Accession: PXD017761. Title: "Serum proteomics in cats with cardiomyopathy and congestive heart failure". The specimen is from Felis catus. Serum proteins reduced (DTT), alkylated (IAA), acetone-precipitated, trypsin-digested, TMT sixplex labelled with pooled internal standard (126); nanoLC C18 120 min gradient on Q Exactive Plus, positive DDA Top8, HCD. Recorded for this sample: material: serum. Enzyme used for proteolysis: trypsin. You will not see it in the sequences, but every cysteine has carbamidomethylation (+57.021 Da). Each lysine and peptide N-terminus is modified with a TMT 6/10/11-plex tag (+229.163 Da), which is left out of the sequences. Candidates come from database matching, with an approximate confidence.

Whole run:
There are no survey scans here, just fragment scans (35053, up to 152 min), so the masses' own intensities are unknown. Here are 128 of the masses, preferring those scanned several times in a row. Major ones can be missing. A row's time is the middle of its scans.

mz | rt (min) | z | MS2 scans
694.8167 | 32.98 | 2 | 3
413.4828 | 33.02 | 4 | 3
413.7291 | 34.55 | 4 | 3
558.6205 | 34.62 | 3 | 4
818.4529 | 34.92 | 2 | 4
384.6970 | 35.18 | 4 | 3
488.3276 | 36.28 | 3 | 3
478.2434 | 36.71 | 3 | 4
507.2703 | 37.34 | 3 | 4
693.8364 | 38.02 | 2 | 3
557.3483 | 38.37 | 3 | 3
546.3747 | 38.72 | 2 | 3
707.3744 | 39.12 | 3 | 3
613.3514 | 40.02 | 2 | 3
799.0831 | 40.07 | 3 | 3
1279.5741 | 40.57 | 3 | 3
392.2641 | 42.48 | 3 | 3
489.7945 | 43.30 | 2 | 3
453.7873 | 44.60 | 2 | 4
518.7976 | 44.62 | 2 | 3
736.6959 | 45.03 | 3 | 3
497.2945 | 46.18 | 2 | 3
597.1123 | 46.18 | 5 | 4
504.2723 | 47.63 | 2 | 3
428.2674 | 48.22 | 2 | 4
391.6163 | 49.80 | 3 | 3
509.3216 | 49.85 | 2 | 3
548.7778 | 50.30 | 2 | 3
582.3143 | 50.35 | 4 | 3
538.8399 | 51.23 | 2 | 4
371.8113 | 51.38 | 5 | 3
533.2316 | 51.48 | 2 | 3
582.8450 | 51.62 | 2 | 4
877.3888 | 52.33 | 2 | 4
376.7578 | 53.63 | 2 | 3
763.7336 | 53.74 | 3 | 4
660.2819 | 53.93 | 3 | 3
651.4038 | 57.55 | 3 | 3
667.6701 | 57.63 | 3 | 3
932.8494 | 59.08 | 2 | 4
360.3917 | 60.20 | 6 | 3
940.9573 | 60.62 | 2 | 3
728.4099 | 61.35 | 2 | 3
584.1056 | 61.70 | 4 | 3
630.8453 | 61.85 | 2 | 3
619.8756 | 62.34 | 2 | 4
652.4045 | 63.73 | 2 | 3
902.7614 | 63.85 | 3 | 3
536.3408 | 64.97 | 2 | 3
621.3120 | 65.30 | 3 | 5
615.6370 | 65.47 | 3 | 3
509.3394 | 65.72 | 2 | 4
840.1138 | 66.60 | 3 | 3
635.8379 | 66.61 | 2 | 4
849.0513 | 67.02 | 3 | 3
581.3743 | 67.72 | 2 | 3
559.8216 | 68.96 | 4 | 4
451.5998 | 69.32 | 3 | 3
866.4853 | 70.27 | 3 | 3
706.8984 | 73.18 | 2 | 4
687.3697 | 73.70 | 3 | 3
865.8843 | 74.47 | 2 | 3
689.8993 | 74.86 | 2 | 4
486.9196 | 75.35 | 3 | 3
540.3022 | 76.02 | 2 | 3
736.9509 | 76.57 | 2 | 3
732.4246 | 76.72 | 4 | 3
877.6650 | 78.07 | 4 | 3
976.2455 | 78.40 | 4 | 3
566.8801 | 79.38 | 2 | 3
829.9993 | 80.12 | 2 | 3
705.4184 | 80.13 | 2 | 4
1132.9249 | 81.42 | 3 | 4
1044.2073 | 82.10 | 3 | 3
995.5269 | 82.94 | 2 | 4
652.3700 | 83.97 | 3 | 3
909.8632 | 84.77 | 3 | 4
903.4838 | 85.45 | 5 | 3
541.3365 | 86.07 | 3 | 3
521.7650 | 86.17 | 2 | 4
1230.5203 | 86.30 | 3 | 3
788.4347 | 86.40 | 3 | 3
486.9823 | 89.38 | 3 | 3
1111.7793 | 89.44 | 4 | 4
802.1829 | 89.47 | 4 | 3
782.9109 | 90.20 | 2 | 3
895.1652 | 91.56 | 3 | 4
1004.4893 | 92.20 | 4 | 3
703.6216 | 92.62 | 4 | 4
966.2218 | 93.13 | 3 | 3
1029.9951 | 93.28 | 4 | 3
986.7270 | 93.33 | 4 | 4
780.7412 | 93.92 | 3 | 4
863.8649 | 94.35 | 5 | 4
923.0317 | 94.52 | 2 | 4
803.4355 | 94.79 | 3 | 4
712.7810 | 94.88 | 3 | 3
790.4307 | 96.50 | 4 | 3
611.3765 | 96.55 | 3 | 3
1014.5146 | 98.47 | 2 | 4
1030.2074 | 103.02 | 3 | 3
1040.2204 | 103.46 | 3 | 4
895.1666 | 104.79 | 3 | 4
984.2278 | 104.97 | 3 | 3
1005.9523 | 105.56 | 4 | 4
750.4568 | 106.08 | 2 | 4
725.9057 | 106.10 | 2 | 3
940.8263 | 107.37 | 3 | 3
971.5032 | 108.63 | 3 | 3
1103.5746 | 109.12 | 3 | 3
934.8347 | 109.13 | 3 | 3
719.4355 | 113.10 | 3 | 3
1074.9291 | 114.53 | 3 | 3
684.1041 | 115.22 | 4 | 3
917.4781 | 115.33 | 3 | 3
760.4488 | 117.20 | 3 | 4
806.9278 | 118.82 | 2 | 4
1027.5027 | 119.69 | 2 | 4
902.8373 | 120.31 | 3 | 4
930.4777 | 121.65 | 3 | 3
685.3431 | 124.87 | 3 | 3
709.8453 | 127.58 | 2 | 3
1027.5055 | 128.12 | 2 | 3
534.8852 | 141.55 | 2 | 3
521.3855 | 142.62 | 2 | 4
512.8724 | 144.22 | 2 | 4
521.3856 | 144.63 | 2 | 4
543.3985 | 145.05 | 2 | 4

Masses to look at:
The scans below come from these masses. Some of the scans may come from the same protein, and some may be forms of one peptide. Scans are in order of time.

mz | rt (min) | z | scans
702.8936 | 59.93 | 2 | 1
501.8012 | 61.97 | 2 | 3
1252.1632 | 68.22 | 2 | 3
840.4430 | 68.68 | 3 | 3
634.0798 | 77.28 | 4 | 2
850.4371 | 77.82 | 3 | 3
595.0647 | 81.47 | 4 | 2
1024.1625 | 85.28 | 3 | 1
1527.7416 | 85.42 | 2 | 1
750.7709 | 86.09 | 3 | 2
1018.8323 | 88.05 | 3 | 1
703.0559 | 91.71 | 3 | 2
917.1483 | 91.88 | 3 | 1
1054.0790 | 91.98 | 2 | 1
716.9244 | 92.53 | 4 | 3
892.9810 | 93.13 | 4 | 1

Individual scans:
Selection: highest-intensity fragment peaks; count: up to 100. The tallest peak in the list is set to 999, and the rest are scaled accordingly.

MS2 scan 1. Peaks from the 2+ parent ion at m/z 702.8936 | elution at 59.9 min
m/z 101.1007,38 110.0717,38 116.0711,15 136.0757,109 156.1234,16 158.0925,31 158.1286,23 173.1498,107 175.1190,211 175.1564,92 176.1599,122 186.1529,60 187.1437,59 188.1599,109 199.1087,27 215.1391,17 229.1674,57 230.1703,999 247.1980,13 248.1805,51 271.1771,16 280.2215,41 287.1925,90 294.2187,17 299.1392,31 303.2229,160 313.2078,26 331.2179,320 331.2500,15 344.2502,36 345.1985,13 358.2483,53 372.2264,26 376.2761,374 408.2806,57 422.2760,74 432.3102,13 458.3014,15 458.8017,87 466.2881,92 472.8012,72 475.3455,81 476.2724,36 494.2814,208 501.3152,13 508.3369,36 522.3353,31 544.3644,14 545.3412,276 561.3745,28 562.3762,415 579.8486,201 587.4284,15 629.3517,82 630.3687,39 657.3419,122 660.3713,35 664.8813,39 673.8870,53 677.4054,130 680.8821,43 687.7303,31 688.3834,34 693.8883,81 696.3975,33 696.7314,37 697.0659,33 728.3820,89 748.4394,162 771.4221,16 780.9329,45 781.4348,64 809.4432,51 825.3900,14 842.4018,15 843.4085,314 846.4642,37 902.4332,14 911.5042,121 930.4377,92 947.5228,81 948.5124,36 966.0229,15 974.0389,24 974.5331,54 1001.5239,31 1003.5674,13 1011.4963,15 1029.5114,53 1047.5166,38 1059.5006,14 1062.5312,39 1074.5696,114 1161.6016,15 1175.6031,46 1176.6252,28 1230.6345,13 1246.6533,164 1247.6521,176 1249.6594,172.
Peak identities: imm Y at 136.0757 | intact tag at 230.1703 | a_1 at 303.2229 | b_1 at 331.2179 | y_1 at 376.2761 | a_2 at 466.2881 | y_2 at 475.3455 | b_2-H2O at 476.2724 | b_2 at 494.2814 | y_3-H2O at 544.3644 | y_3 at 562.3762 | a_3 at 629.3517 | b_3 at 657.3419 | y_4-NH3 at 660.3713 | y_4 at 677.4054 | prec-H2O^2 at 693.8883 | b_4 at 728.3820 | y_5 at 748.4394 | b_5 at 843.4085 | y_6 at 911.5042 | b_6 at 930.4377 | b_7-H2O at 1011.4963 | b_7 at 1029.5114 | y_7 at 1074.5696
Suggested sequence: TYYADSVK
Probability correct: 99%
From: a variant or close relative of Ig-like domain-containing protein (A0ABI7Y1J8)

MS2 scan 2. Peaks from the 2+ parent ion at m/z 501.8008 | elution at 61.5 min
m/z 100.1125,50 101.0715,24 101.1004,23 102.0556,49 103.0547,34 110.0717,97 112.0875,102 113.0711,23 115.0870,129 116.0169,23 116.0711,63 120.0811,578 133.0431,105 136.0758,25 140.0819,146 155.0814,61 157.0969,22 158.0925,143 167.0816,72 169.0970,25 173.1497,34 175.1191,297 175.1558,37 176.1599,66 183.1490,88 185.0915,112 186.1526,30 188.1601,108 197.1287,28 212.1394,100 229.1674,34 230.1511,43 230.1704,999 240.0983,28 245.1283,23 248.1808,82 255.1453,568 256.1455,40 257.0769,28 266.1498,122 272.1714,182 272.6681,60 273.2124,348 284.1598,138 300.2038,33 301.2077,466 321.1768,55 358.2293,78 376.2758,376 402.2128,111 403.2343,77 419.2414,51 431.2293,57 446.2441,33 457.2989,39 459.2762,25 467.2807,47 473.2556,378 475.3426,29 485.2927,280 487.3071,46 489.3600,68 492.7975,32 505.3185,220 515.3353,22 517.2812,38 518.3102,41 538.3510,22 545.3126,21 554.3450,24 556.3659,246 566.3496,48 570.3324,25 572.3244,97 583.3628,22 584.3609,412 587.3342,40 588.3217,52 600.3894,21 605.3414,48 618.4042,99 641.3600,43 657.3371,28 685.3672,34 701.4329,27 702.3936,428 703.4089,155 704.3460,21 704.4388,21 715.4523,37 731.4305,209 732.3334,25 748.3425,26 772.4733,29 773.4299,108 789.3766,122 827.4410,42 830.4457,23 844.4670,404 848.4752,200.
Peak identities: imm R-NH3 at 112.0875 | imm F at 120.0811 | y_1-NH3 at 158.0925 | y_1 at 175.1191 | intact tag at 230.1704 | y_2-NH3 at 255.1453 | int(PSV-H2O) at 266.1498 | y_2 at 272.1714 | a_1 at 273.2124 | int(PSV) at 284.1598 | b_1 at 301.2077 | y_3-NH3 at 402.2128 | y_3 at 419.2414 | int(PSVF) at 431.2293 | a_3 at 457.2989 | b_3-H2O at 467.2807 | b_3 at 485.2927 | prec-H2O^2 at 492.7975 | y_4 at 518.3102 | a_4 at 556.3659 | b_4-H2O at 566.3496 | b_4 at 584.3609 | y_5-H2O at 587.3342 | y_5 at 605.3414 | y_6-NH3 at 685.3672 | y_6 at 702.3936 | b_5 at 731.4305
Suggested sequence: APSVFPR
Probability correct: 99%
From: a variant or close relative of Ig-like domain-containing protein (A0ABI7Y1J8)

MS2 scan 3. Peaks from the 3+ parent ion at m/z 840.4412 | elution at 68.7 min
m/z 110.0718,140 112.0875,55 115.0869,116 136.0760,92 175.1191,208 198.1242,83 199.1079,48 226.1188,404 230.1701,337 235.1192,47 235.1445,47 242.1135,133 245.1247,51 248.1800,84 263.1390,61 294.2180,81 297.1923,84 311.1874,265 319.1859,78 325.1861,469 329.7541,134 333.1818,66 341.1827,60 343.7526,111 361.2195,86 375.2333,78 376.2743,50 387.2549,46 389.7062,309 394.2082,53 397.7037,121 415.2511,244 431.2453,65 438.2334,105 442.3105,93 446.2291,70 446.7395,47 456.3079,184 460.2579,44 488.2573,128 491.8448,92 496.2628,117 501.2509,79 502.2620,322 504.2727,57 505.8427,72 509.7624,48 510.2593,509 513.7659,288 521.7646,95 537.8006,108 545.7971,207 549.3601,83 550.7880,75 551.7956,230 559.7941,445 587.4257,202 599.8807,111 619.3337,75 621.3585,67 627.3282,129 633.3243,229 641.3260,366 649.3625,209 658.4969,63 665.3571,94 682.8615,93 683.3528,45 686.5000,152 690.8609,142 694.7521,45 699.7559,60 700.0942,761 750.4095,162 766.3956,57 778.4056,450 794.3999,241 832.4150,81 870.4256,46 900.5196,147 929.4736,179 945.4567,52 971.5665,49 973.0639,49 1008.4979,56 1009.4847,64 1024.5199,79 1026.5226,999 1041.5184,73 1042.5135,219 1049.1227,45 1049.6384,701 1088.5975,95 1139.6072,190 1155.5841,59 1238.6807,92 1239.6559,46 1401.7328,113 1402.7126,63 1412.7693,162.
Peak identities: imm H at 110.0718 | imm R-NH3 at 112.0875 | imm Y at 136.0760 | y_1 at 175.1191 | int(QP-CO) at 198.1242 | int(QP) at 226.1188 | intact tag at 230.1701 | int(PH) at 235.1192 | int(VY-CO) at 235.1445 | int(P(ox)Q) at 242.1135 | y_2-NH3 at 245.1247 | int(VY) at 263.1390 | b_4^2 at 325.1861 | int(P(ox)QV) at 341.1827 | y_3 at 375.2333 | a_2 at 387.2549 | b_5^2 at 389.7062 | int(PPAQ) at 394.2082 | b_2 at 415.2511 | b_6^2 at 446.2291 | b_7-H2O^2 at 501.2509 | b_7^2 at 510.2593 | y_9^2 at 513.7659 | b_8-H2O^2 at 550.7880 | b_8^2 at 559.7941 | y_5 at 633.3243 | b_9^2 at 641.3260 | b_4 at 649.3625 | b_10^2 at 690.8609 | a_5 at 750.4095 | b_5 at 778.4056 | y_7 at 832.4150 | y_8 at 929.4736 | y_9 at 1026.5226 | y_10 at 1139.6072 | y_11 at 1238.6807 | y_12 at 1401.7328
Suggested sequence: GQPHEP(ox)QVYVLPPAQEELSR
Probability correct: 60%
Runners-up: GQPH(ox)EPQVYVLPPAQEELSR, probability 5%
From: a variant or close relative of Ig-like domain-containing protein (A0ABI7Y1J8), if the peptide is right

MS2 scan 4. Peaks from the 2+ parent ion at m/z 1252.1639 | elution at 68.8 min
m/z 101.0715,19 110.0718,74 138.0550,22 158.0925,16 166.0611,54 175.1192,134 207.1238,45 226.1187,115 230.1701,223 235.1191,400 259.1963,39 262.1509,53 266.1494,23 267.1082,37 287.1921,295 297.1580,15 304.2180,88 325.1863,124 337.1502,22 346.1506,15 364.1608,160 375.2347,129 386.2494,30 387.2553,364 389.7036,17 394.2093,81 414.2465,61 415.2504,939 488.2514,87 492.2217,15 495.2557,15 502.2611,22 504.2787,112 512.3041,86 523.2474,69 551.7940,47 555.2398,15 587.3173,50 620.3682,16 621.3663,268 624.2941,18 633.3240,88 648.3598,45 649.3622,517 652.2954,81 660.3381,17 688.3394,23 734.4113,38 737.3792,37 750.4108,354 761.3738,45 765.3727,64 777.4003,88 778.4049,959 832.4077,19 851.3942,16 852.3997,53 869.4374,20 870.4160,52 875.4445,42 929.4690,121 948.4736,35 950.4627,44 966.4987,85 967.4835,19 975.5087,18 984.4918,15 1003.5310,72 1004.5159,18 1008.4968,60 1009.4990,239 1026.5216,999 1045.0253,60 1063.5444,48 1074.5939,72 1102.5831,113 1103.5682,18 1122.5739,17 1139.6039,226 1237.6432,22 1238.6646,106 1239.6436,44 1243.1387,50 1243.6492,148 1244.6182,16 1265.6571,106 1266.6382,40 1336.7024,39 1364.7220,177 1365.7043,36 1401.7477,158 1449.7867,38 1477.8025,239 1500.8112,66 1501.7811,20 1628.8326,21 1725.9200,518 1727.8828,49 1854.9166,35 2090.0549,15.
Peak identities: imm Q at 101.0715 | imm H at 110.0718 | y_1-NH3 at 158.0925 | y_1 at 175.1192 | int(PH-CO) at 207.1238 | int(QP) at 226.1187 | intact tag at 230.1701 | int(PH) at 235.1191 | a_1 at 259.1963 | y_2 at 262.1509 | int(PPA) at 266.1494 | int(HE) at 267.1082 | b_1 at 287.1921 | int(PAQ) at 297.1580 | int(PQV) at 325.1863 | int(PHE-H2O) at 346.1506 | int(PHE) at 364.1608 | y_3 at 375.2347 | a_2 at 387.2553 | int(PPAQ) at 394.2093 | b_2 at 415.2504 | int(PQVY) at 488.2514 | int(QPHE) at 492.2217 | y_4 at 504.2787 | b_3 at 512.3041 | int(PPAQE) at 523.2474 | int(PAQEE) at 555.2398 | int(PQVYV) at 587.3173 | a_4 at 621.3663 | y_5 at 633.3240 | b_4 at 649.3622 | int(PPAQEE) at 652.2954 | int(PHEPQV) at 688.3394 | a_5 at 750.4108 | y_6 at 761.3738 | b_5 at 778.4049 | y_7 at 832.4077 | y_8 at 929.4690 | y_9-NH3 at 1009.4990 | y_9 at 1026.5216 | a_8 at 1074.5939 | b_8 at 1102.5831 | y_10-NH3 at 1122.5739 | y_10 at 1139.6039 | y_11 at 1238.6646 | prec-NH3^2 at 1243.6492 | b_9 at 1265.6571 | b_10 at 1364.7220 | y_12 at 1401.7477 | b_11 at 1477.8025 | y_13 at 1500.8112 | y_15 at 1725.9200
Suggested sequence: GQPHEPQVYVLPPAQEELSR
Probability correct: 99%
From: a variant or close relative of Ig-like domain-containing protein (A0ABI7Y1J8)

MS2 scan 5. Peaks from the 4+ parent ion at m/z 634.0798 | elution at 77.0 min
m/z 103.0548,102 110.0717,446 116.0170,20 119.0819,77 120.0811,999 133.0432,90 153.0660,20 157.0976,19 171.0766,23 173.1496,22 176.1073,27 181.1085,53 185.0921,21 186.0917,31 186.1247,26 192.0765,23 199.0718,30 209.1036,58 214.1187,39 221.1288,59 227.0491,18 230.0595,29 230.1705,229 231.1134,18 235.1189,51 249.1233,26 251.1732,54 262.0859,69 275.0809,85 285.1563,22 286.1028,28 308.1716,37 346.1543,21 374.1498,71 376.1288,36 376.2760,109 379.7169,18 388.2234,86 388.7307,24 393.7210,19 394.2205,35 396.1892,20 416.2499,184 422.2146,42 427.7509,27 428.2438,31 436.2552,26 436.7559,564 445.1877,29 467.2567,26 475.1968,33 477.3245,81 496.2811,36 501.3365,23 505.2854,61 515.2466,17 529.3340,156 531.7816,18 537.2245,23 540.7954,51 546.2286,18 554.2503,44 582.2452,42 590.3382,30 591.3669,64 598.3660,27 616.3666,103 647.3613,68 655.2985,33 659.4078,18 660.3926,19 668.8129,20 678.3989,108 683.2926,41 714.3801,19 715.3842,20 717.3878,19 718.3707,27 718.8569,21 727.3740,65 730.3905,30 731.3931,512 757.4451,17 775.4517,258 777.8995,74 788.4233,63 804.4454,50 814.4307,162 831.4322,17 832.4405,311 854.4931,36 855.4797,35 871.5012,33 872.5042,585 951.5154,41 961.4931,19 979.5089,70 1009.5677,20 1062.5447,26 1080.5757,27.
Peak identities: imm H at 110.0717 | imm F at 120.0811 | imm C(cam) at 133.0432 | int(PS-CO) at 157.0976 | int(AH-CO) at 181.1085 | int(PS) at 185.0921 | int(NV-CO) at 186.1247 | int(AH) at 209.1036 | int(NV) at 214.1187 | int(TF-CO) at 221.1288 | intact tag at 230.1705 | int(TF-H2O) at 231.1134 | int(HP) at 235.1189 | int(TF) at 249.1233 | int(TC) at 262.0859 | int(CN) at 275.0809 | int(NVA) at 285.1563 | int(VAH) at 308.1716 | int(CNV) at 374.1498 | int(TCN) at 376.1288 | y_1 at 376.2760 | y_5-NH3^2 at 379.7169 | int(PPSN) at 396.1892 | b_1 at 416.2499 | int(NVAH) at 422.2146 | y_6-H2O^2 at 427.7509 | y_6-NH3^2 at 428.2438 | y_6^2 at 436.7559 | int(CNVA) at 445.1877 | int(TCNV) at 475.1968 | y_2 at 477.3245 | y_7-H2O^2 at 496.2811 | a_2 at 501.3365 | y_7^2 at 505.2854 | b_2 at 529.3340 | y_9^2 at 590.3382 | y_3 at 591.3669 | b_3 at 616.3666 | y_10^2 at 647.3613 | y_4-H2O at 660.3926 | y_4 at 678.3989 | y_11-H2O^2 at 718.3707 | y_11-NH3^2 at 718.8569 | y_11^2 at 727.3740 | b_4 at 731.3931 | y_5-H2O at 757.4451 | y_5 at 775.4517 | y_12^2 at 777.8995 | a_5 at 804.4454 | b_5-H2O at 814.4307 | b_5 at 832.4405 | y_6-H2O at 854.4931 | y_6-NH3 at 855.4797 | y_6 at 872.5042 | a_6 at 951.5154 | b_6-H2O at 961.4931 | b_6 at 979.5089 | y_7 at 1009.5677 | b_7-H2O at 1062.5447
Suggested sequence: WLSDTFTCNVAHPPSNTK
Probability correct: 99%
From: a variant or close relative of Ig-like domain-containing protein (A0ABI7Y1J8)

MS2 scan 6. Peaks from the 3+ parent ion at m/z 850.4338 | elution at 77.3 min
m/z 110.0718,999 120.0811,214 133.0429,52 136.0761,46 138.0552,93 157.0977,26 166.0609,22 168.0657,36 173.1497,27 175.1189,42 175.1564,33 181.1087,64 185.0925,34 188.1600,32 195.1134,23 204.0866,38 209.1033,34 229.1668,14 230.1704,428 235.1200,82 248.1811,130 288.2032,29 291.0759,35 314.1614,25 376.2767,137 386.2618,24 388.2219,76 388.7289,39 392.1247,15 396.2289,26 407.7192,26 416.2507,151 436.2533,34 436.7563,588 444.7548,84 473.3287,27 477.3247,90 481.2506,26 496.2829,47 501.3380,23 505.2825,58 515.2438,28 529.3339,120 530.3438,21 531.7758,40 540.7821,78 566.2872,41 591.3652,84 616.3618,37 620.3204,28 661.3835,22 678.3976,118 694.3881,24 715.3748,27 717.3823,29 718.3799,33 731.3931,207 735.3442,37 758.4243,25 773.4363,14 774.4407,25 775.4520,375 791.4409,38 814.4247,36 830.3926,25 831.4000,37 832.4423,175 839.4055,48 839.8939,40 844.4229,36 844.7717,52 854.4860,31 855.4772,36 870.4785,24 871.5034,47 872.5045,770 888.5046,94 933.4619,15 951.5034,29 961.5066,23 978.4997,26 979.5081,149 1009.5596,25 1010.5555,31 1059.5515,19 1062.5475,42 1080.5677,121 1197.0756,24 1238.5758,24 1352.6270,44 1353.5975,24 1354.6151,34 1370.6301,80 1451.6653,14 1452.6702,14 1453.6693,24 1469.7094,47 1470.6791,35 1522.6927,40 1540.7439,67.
Peak identities: none made
Suggested sequence: no reliable match

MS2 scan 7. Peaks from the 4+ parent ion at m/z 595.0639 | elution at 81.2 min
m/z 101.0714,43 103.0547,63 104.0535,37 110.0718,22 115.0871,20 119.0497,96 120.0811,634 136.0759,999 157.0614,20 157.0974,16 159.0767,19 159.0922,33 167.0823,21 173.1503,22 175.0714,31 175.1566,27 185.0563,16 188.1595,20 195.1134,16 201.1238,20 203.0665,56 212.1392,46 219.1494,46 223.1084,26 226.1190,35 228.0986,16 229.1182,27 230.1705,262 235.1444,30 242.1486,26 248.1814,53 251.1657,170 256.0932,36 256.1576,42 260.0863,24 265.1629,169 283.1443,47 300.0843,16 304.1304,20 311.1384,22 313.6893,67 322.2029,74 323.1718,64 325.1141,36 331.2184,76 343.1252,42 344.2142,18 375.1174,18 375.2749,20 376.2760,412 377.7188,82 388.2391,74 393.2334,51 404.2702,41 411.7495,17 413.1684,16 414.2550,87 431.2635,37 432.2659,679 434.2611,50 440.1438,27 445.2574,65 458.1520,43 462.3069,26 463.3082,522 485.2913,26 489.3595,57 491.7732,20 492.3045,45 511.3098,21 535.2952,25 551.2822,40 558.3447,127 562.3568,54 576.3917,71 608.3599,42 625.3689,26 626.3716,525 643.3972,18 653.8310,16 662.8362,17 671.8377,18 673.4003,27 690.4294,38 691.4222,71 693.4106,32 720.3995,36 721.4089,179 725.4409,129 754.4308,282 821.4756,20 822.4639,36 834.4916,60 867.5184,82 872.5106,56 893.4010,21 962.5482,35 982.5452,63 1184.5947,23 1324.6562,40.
Peak identities: imm Q at 101.0714 | imm F at 120.0811 | imm Y at 136.0759 | int(GT) at 159.0767 | int(DS-CO) at 175.0714 | int(DS-H2O) at 185.0563 | int(PP) at 195.1134 | int(LD-CO) at 201.1238 | int(DS) at 203.0665 | int(PQ) at 226.1190 | int(LD) at 229.1182 | intact tag at 230.1705 | int(QL) at 242.1486 | int(SDG) at 260.0863 | int(YF-CO) at 283.1443 | int(YF) at 311.1384 | y_3^2 at 313.6893 | int(PPQ) at 323.1718 | b_1 at 331.2184 | int(DSDG) at 375.1174 | y_1 at 376.2760 | a_2 at 404.2702 | b_2-H2O at 414.2550 | b_2 at 432.2659 | y_2 at 463.3082 | b_3-H2O at 511.3098 | int(PPQLD) at 551.2822 | b_4-H2O at 608.3599 | b_4 at 626.3716 | y_4 at 725.4409 | b_5 at 754.4308 | b_6 at 867.5184 | y_5 at 872.5106 | b_7 at 982.5452 | b_9 at 1184.5947 | b_11-H2O at 1324.6562
Suggested sequence: TTPPQLDSDGTYFVYSK
Probability correct: 99%
From: a variant or close relative of Ig-like domain-containing protein (A0ABI7Y1J8)

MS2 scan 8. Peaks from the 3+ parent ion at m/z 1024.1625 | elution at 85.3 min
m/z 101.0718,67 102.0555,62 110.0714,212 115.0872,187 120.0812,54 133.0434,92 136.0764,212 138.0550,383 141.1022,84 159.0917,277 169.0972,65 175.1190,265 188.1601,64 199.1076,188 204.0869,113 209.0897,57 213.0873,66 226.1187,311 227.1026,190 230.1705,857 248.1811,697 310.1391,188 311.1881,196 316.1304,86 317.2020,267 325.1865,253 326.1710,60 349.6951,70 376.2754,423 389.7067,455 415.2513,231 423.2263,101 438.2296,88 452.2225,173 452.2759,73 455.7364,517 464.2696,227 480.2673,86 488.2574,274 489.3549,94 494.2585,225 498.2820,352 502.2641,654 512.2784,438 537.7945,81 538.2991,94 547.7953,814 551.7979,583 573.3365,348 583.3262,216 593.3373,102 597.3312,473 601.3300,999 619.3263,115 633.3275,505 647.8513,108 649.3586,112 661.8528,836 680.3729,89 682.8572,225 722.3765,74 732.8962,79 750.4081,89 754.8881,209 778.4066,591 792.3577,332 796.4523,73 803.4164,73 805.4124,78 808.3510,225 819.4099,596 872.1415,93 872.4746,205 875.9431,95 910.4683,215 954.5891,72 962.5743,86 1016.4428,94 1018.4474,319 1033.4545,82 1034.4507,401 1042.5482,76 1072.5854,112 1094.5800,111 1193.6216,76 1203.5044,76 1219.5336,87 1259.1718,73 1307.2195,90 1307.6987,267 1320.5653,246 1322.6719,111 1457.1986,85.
Peak identities: imm Q at 101.0718 | imm E at 102.0555 | imm H at 110.0714 | imm F at 120.0812 | imm Y at 136.0764 | imm W at 159.0917 | y_1 at 175.1190 | int(EP-CO) at 199.1076 | int(EP-H2O) at 209.0897 | int(PD) at 213.0873 | int(EP) at 227.1026 | intact tag at 230.1705 | int(PPD) at 310.1391 | int(EW) at 316.1304 | b_1 at 317.2020 | int(PDI) at 326.1710 | b_4^2 at 349.6951 | int(PPDI) at 423.2263 | y_3 at 452.2225 | b_6^2 at 455.7364 | b_2 at 464.2696 | int(PPDIA) at 494.2585 | b_7^2 at 512.2784 | b_8^2 at 547.7953 | a_3 at 573.3365 | b_3-H2O at 583.3262 | b_9^2 at 597.3312 | b_3 at 601.3300 | b_10^2 at 661.8528 | b_4-H2O at 680.3729 | b_11^2 at 754.8881 | y_6 at 792.3577 | b_12^2 at 819.4099 | b_13^2 at 875.9431 | b_6 at 910.4683 | y_8-H2O at 1016.4428 | y_8 at 1034.4507 | b_8 at 1094.5800 | y_10 at 1219.5336 | y_11 at 1320.5653
Suggested sequence: SFHPPDIAVEWEITGQP(ox)EPENNYR
Probability correct: 40%
Runners-up: SFHPPDIAVEWEITGQPEP(ox)ENNYR, probability 30%
From: a variant or close relative of Ig-like domain-containing protein (A0ABI7Y1J8), if the peptide is right

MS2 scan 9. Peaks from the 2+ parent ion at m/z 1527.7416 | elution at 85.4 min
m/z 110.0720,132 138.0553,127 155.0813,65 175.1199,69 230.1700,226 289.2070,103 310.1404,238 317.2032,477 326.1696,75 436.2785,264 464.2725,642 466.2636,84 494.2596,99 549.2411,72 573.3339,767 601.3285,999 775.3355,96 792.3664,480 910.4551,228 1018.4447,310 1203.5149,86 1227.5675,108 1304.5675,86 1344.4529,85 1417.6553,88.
Peak identities: imm H at 110.0720 | y_1 at 175.1199 | intact tag at 230.1700 | a_1 at 289.2070 | b_1 at 317.2032 | int(PDI) at 326.1696 | a_2 at 436.2785 | b_2 at 464.2725 | int(PPDIA) at 494.2596 | y_4-NH3 at 549.2411 | a_3 at 573.3339 | b_3 at 601.3285 | y_6-NH3 at 775.3355 | y_6 at 792.3664 | b_6 at 910.4551 | y_8 at 1018.4447 | y_10 at 1203.5149 | y_21^2 at 1227.5675 | y_11 at 1304.5675 | y_12 at 1417.6553
Suggested sequence: SFHPPDIAVEWEITGQPEPENNYR
Probability correct: 90%
From: a variant or close relative of Ig-like domain-containing protein (A0ABI7Y1J8)

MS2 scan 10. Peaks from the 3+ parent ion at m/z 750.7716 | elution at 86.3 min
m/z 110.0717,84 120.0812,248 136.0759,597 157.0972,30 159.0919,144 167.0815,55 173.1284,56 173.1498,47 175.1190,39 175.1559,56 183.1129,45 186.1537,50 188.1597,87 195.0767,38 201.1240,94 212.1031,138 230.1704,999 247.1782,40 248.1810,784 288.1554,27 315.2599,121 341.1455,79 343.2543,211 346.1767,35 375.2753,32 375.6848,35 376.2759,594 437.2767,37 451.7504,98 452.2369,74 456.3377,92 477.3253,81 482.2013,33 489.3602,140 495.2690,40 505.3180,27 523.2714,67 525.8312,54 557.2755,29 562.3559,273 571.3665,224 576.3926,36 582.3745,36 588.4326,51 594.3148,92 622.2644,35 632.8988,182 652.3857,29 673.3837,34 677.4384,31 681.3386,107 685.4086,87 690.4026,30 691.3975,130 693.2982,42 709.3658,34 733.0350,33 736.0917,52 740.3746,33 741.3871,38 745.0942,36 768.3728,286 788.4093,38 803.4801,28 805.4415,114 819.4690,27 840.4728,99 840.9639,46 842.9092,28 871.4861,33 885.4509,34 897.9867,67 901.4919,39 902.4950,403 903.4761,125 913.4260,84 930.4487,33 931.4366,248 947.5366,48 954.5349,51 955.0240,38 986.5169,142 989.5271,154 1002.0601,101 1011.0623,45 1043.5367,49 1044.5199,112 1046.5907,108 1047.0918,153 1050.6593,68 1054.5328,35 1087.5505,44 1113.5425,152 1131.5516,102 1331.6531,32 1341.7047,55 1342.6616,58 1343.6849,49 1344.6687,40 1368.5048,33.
Peak identities: intact tag at 230.1704 | a_1 at 315.2599 | b_1 at 343.2543 | y_1 at 376.2759 | b_2 at 456.3377 | y_2 at 505.3180 | b_3 at 571.3665 | prec-NH3^3 at 745.0942 | y_10^2 at 840.4728 | y_11^2 at 897.9867 | b_6-NH3 at 930.4487 | y_12^2 at 954.5349 | b_7-NH3 at 1043.5367
Suggested sequence: ILN(deam)CDTITQVKEK
Probability correct: 35%
From: Sema domain-containing protein (PLXNA4, A0ABI7WJN8), if the peptide is right

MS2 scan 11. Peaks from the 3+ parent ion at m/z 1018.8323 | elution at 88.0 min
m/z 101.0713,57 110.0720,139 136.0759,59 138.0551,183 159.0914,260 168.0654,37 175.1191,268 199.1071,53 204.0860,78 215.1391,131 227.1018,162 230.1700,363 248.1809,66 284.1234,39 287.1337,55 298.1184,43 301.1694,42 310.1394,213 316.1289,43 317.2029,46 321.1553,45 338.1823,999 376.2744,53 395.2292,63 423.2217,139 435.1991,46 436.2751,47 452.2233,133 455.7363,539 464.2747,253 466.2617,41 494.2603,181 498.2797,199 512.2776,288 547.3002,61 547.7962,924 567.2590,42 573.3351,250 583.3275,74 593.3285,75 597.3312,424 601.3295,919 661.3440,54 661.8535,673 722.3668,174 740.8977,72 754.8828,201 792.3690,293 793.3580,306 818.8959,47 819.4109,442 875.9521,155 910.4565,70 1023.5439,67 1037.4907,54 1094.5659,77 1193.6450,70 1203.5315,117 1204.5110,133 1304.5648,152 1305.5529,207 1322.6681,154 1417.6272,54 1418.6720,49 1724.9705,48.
The same neutral mass as scan 9, in a different charge state, but 3 min later. The peaks in common include scan 9's b_1, b_2, b_3, b_6, y_1, y_6, y_10 and y_11.
Peak identities: imm Q at 101.0713 | imm H at 110.0720 | imm Y at 136.0759 | imm W at 159.0914 | y_1 at 175.1191 | int(PE-CO) at 199.1071 | int(IT) at 215.1391 | int(PE) at 227.1018 | intact tag at 230.1700 | int(TGQ) at 287.1337 | int(EW-H2O) at 298.1184 | b_3^2 at 301.1694 | int(PPD) at 310.1394 | int(EW) at 316.1289 | b_1 at 317.2029 | y_2-NH3 at 321.1553 | y_2 at 338.1823 | int(PPDI) at 423.2217 | y_3-NH3 at 435.1991 | a_2 at 436.2751 | y_3 at 452.2233 | b_6^2 at 455.7363 | b_2 at 464.2747 | int(PPDIA) at 494.2603 | b_7^2 at 512.2776 | b_8^2 at 547.7962 | a_3 at 573.3351 | b_3-H2O at 583.3275 | int(PPDIAV) at 593.3285 | b_9^2 at 597.3312 | b_3 at 601.3295 | b_10^2 at 661.8535 | b_11^2 at 754.8828 | y_6 at 792.3690 | b_12^2 at 819.4109 | b_13^2 at 875.9521 | b_6 at 910.4565 | b_7 at 1023.5439 | b_8 at 1094.5659 | b_9 at 1193.6450 | y_10 at 1203.5315 | y_11 at 1304.5648 | b_10 at 1322.6681
Suggested sequence: SFHPPDIAVEWEITGQPEPENNYR
Probability correct: 99%
From: a variant or close relative of Ig-like domain-containing protein (A0ABI7Y1J8)

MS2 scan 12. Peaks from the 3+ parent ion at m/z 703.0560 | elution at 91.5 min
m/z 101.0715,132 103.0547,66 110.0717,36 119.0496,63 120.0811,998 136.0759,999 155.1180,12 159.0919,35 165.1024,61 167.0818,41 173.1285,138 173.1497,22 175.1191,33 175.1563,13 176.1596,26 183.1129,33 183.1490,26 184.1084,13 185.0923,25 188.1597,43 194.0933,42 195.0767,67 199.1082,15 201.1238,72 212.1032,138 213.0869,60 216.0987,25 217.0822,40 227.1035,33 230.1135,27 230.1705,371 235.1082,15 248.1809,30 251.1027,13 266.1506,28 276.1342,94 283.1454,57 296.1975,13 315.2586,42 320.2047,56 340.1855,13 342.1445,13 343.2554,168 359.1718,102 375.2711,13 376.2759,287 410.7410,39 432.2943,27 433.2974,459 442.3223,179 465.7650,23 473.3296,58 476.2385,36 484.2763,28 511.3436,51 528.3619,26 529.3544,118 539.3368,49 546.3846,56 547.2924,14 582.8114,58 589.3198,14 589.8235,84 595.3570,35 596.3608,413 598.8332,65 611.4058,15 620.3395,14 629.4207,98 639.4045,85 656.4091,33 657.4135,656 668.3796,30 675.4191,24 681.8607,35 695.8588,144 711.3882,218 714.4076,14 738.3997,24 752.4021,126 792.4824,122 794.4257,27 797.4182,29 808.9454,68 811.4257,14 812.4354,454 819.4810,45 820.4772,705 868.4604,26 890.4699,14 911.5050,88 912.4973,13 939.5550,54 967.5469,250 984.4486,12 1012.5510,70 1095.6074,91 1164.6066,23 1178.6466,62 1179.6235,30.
Peak identities: imm Q at 101.0715 | imm F at 120.0811 | imm Y at 136.0759 | int(TV-CO) at 173.1285 | int(TV-H2O) at 183.1129 | int(TV) at 201.1238 | int(QT-H2O) at 212.1032 | int(SQ) at 216.0987 | int(TD) at 217.0822 | int(QT) at 230.1135 | intact tag at 230.1705 | int(FQ) at 276.1342 | a_1 at 315.2586 | b_1 at 343.2554 | y_1 at 376.2759 | y_2 at 433.2974 | b_2 at 442.3223 | b_3-H2O at 511.3436 | b_3 at 529.3544 | y_3 at 596.3608 | a_4 at 629.4207 | b_4-H2O at 639.4045 | b_4 at 657.4135 | y_4 at 711.3882 | a_5 at 792.4824 | y_5-H2O at 794.4257 | y_5 at 812.4354 | b_5 at 820.4772 | y_6 at 911.5050 | a_6 at 939.5550 | b_6 at 967.5469 | y_7 at 1012.5510 | b_7 at 1095.6074 | b_8-H2O at 1178.6466 | b_8-NH3 at 1179.6235
Suggested sequence: LVSQYFQTVTDYGK
Probability correct: 99%
From: Apolipoprotein A-II (APOA2, A0ABI7XX38)

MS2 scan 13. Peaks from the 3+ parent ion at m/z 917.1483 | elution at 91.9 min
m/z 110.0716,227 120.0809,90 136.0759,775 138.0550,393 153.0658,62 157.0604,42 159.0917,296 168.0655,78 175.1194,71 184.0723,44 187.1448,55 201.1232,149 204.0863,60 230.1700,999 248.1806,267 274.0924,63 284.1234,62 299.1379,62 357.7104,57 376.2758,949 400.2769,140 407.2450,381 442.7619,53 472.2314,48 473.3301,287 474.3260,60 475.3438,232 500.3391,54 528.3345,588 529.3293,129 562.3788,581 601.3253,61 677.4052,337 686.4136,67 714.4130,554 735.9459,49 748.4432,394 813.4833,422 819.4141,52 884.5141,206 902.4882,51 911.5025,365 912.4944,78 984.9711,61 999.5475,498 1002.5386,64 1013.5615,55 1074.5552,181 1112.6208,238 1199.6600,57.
Relative to scan 1, the neutral mass is about 1344.65 Da heavier. Recurring here: scan 1's y_1, y_2, y_3, y_4, y_5, y_6 and y_7.
Peak identities: imm Y at 136.0759 | imm W at 159.0917 | int(IS) at 201.1232 | intact tag at 230.1700 | y_1 at 376.2758 | b_2 at 400.2769 | y_2 at 475.3438 | a_3 at 500.3391 | b_3 at 528.3345 | y_3 at 562.3788 | y_4 at 677.4052 | b_4 at 714.4130 | y_5 at 748.4432 | b_5 at 813.4833 | b_6 at 884.5141 | y_6 at 911.5025 | b_7 at 999.5475 | y_7 at 1074.5552 | b_8 at 1112.6208 | b_9 at 1199.6600
Suggested sequence: GLQWVADISSSGGSTYYADSVK
Probability correct: 90%
From: a variant or close relative of Ig-like domain-containing protein (A0ABI7Y1J8)

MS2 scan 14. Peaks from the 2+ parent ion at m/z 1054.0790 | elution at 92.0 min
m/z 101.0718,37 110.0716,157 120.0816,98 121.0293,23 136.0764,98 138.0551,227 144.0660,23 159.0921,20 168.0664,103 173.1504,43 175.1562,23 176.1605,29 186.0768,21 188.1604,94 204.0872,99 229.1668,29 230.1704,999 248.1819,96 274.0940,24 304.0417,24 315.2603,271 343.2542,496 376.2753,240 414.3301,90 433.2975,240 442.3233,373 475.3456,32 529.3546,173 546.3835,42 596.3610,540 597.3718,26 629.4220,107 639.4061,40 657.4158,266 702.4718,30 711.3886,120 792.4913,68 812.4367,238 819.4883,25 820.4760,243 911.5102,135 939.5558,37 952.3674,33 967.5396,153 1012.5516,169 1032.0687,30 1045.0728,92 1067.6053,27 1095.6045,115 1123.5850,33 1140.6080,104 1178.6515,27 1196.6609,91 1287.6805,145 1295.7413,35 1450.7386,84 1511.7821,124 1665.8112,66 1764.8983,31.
Same neutral mass as scan 12, in a different charge state. Recurring here: scan 12's b_7, y_1, y_2, y_3, y_4, y_5, y_6 and y_7.
Peak identities: imm Q at 101.0718 | imm F at 120.0816 | imm Y at 136.0764 | intact tag at 230.1704 | a_1 at 315.2603 | b_1 at 343.2542 | y_1 at 376.2753 | a_2 at 414.3301 | y_2 at 433.2975 | b_2 at 442.3233 | b_3 at 529.3546 | y_3 at 596.3610 | a_4 at 629.4220 | b_4-H2O at 639.4061 | b_4 at 657.4158 | y_4 at 711.3886 | y_5 at 812.4367 | b_5 at 820.4760 | y_6 at 911.5102 | a_6 at 939.5558 | b_6 at 967.5396 | y_7 at 1012.5516 | prec-H2O^2 at 1045.0728 | a_7 at 1067.6053 | b_7 at 1095.6045 | y_8-NH3 at 1123.5850 | y_8 at 1140.6080 | b_8-H2O at 1178.6515 | b_8 at 1196.6609 | y_9 at 1287.6805 | y_10 at 1450.7386 | b_11 at 1511.7821 | y_13 at 1764.8983
Suggested sequence: LVSQYFQTVTDYGK
Probability correct: 99%
From: Apolipoprotein A-II (APOA2, A0ABI7XX38)

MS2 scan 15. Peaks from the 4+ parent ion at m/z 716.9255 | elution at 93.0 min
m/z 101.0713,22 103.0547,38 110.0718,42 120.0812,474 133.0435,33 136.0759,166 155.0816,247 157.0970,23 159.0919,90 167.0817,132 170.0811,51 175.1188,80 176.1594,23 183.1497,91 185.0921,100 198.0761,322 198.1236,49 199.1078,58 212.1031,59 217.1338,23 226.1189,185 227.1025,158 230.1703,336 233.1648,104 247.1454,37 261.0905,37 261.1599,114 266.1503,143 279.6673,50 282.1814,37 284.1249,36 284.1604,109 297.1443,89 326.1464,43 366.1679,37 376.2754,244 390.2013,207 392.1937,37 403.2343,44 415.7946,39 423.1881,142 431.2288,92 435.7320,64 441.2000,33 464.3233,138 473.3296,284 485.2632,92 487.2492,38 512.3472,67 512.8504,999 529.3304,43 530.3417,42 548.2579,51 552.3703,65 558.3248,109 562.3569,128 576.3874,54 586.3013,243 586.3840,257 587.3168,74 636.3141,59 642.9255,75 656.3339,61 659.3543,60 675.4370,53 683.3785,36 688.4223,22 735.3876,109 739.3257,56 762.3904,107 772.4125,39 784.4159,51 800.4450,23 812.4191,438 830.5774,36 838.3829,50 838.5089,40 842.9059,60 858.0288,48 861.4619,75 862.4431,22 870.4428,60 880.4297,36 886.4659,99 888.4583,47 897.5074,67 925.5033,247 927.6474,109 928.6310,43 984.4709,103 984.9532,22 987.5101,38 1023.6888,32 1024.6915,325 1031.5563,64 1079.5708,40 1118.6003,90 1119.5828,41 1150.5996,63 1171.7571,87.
Peak identities: imm F at 120.0812 | imm C(cam) at 133.0435 | int(PG) at 155.0816 | int(PS-CO) at 157.0970 | int(PS-H2O) at 167.0817 | int(PS) at 185.0921 | int(PE-CO) at 199.1078 | int(PGA) at 226.1189 | int(PE) at 227.1025 | intact tag at 230.1703 | int(FI-CO) at 233.1648 | int(VF) at 247.1454 | int(FI) at 261.1599 | int(PSV-H2O) at 266.1503 | int(PSV) at 284.1604 | y_1 at 376.2754 | b_1 at 390.2013 | y_3^2 at 415.7946 | int(PSVF) at 431.2288 | y_4^2 at 464.3233 | y_2 at 473.3296 | b_2 at 487.2492 | y_5^2 at 512.8504 | int(PPK) at 552.3703 | a_3 at 558.3248 | y_6^2 at 586.3840 | y_7^2 at 642.9255 | b_4 at 683.3785 | b_5 at 812.4191 | y_3 at 830.5774 | y_11^2 at 858.0288 | a_6 at 897.5074 | b_6 at 925.5033 | y_4 at 927.6474 | y_5 at 1024.6915 | b_8 at 1079.5708 | b_9 at 1150.5996 | y_6 at 1171.7571
Suggested sequence: CPVPEIPGAPSVFIFPPKPK
Probability correct: 99%
From: a variant or close relative of Ig-like domain-containing protein (A0ABI7Y1J8)

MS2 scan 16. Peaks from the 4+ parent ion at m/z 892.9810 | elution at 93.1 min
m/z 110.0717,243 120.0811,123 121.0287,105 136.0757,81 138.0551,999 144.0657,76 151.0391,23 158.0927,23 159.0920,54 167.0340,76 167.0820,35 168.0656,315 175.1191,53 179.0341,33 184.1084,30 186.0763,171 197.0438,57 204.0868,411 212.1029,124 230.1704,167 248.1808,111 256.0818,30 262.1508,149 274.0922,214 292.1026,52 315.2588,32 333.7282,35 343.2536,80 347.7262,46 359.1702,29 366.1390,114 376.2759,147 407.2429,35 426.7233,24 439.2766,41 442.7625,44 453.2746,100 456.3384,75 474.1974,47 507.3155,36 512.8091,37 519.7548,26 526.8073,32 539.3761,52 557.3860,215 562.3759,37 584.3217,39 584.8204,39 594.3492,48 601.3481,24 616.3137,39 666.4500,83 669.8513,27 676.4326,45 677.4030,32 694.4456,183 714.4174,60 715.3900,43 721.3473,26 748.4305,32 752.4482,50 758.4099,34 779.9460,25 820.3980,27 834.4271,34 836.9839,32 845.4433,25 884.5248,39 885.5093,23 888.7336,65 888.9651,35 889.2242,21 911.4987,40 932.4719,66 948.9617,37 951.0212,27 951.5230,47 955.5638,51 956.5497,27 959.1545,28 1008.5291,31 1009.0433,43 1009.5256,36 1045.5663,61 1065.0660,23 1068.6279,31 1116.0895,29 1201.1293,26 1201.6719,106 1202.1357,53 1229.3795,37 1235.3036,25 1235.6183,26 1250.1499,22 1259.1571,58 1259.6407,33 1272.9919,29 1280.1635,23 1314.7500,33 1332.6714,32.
Peak identities: imm F at 120.0811 | imm Y at 136.0757 | y_1-NH3 at 158.0927 | imm W at 159.0920 | y_1 at 175.1191 | intact tag at 230.1704 | y_2 at 262.1508 | b_4 at 714.4174 | b_6 at 884.5248
Suggested sequence: GLQWVADISSSGGSTYYADSVKGRFTISR selected as M+2
Probability correct: 60%
From: a variant or close relative of Ig-like domain-containing protein (A0ABI7Y1J8), if the peptide is right

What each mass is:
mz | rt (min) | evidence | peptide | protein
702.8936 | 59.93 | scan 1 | TYYADSVK | a variant or close relative of Ig-like domain-containing protein (A0ABI7Y1J8)
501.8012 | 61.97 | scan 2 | APSVFPR | a variant or close relative of Ig-like domain-containing protein (A0ABI7Y1J8)
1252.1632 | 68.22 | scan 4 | GQPHEPQVYVLPPAQEELSR | a variant or close relative of Ig-like domain-containing protein (A0ABI7Y1J8)
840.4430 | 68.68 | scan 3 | GQPHEP(ox)QVYVLPPAQEELSR (uncertain) | a variant or close relative of Ig-like domain-containing protein (A0ABI7Y1J8), if the peptide is right
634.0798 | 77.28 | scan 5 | WLSDTFTCNVAHPPSNTK | a variant or close relative of Ig-like domain-containing protein (A0ABI7Y1J8)
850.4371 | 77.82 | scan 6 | unlabelled | -
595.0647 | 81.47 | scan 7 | TTPPQLDSDGTYFVYSK | a variant or close relative of Ig-like domain-containing protein (A0ABI7Y1J8)
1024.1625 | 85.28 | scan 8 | SFHPPDIAVEWEITGQP(ox)EPENNYR (only a guess) | a variant or close relative of Ig-like domain-containing protein (A0ABI7Y1J8), if the peptide is right
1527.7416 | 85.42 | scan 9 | SFHPPDIAVEWEITGQPEPENNYR | a variant or close relative of Ig-like domain-containing protein (A0ABI7Y1J8)
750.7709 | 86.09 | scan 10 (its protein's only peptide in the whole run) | ILN(deam)CDTITQVKEK (only a guess) | PLXNA4, if the peptide is right (rests on one peptide)
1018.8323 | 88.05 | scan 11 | SFHPPDIAVEWEITGQPEPENNYR | a variant or close relative of Ig-like domain-containing protein (A0ABI7Y1J8)
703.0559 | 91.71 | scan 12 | LVSQYFQTVTDYGK | APOA2
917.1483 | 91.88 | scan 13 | GLQWVADISSSGGSTYYADSVK | a variant or close relative of Ig-like domain-containing protein (A0ABI7Y1J8)
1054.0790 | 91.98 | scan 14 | LVSQYFQTVTDYGK | APOA2
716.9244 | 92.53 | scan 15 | CPVPEIPGAPSVFIFPPKPK | a variant or close relative of Ig-like domain-containing protein (A0ABI7Y1J8)
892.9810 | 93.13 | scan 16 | GLQWVADISSSGGSTYYADSVKGRFTISR selected as M+2 (uncertain) | a variant or close relative of Ig-like domain-containing protein (A0ABI7Y1J8), if the peptide is right

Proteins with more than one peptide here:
- Scans 1, 2, 4, 5, 7, 9, 11, 13 and 15: 8 peptides of Ig-like domain-containing protein (A0ABI7Y1J8) or of its close relatives. Scans 3, 8 and 16 may belong here too.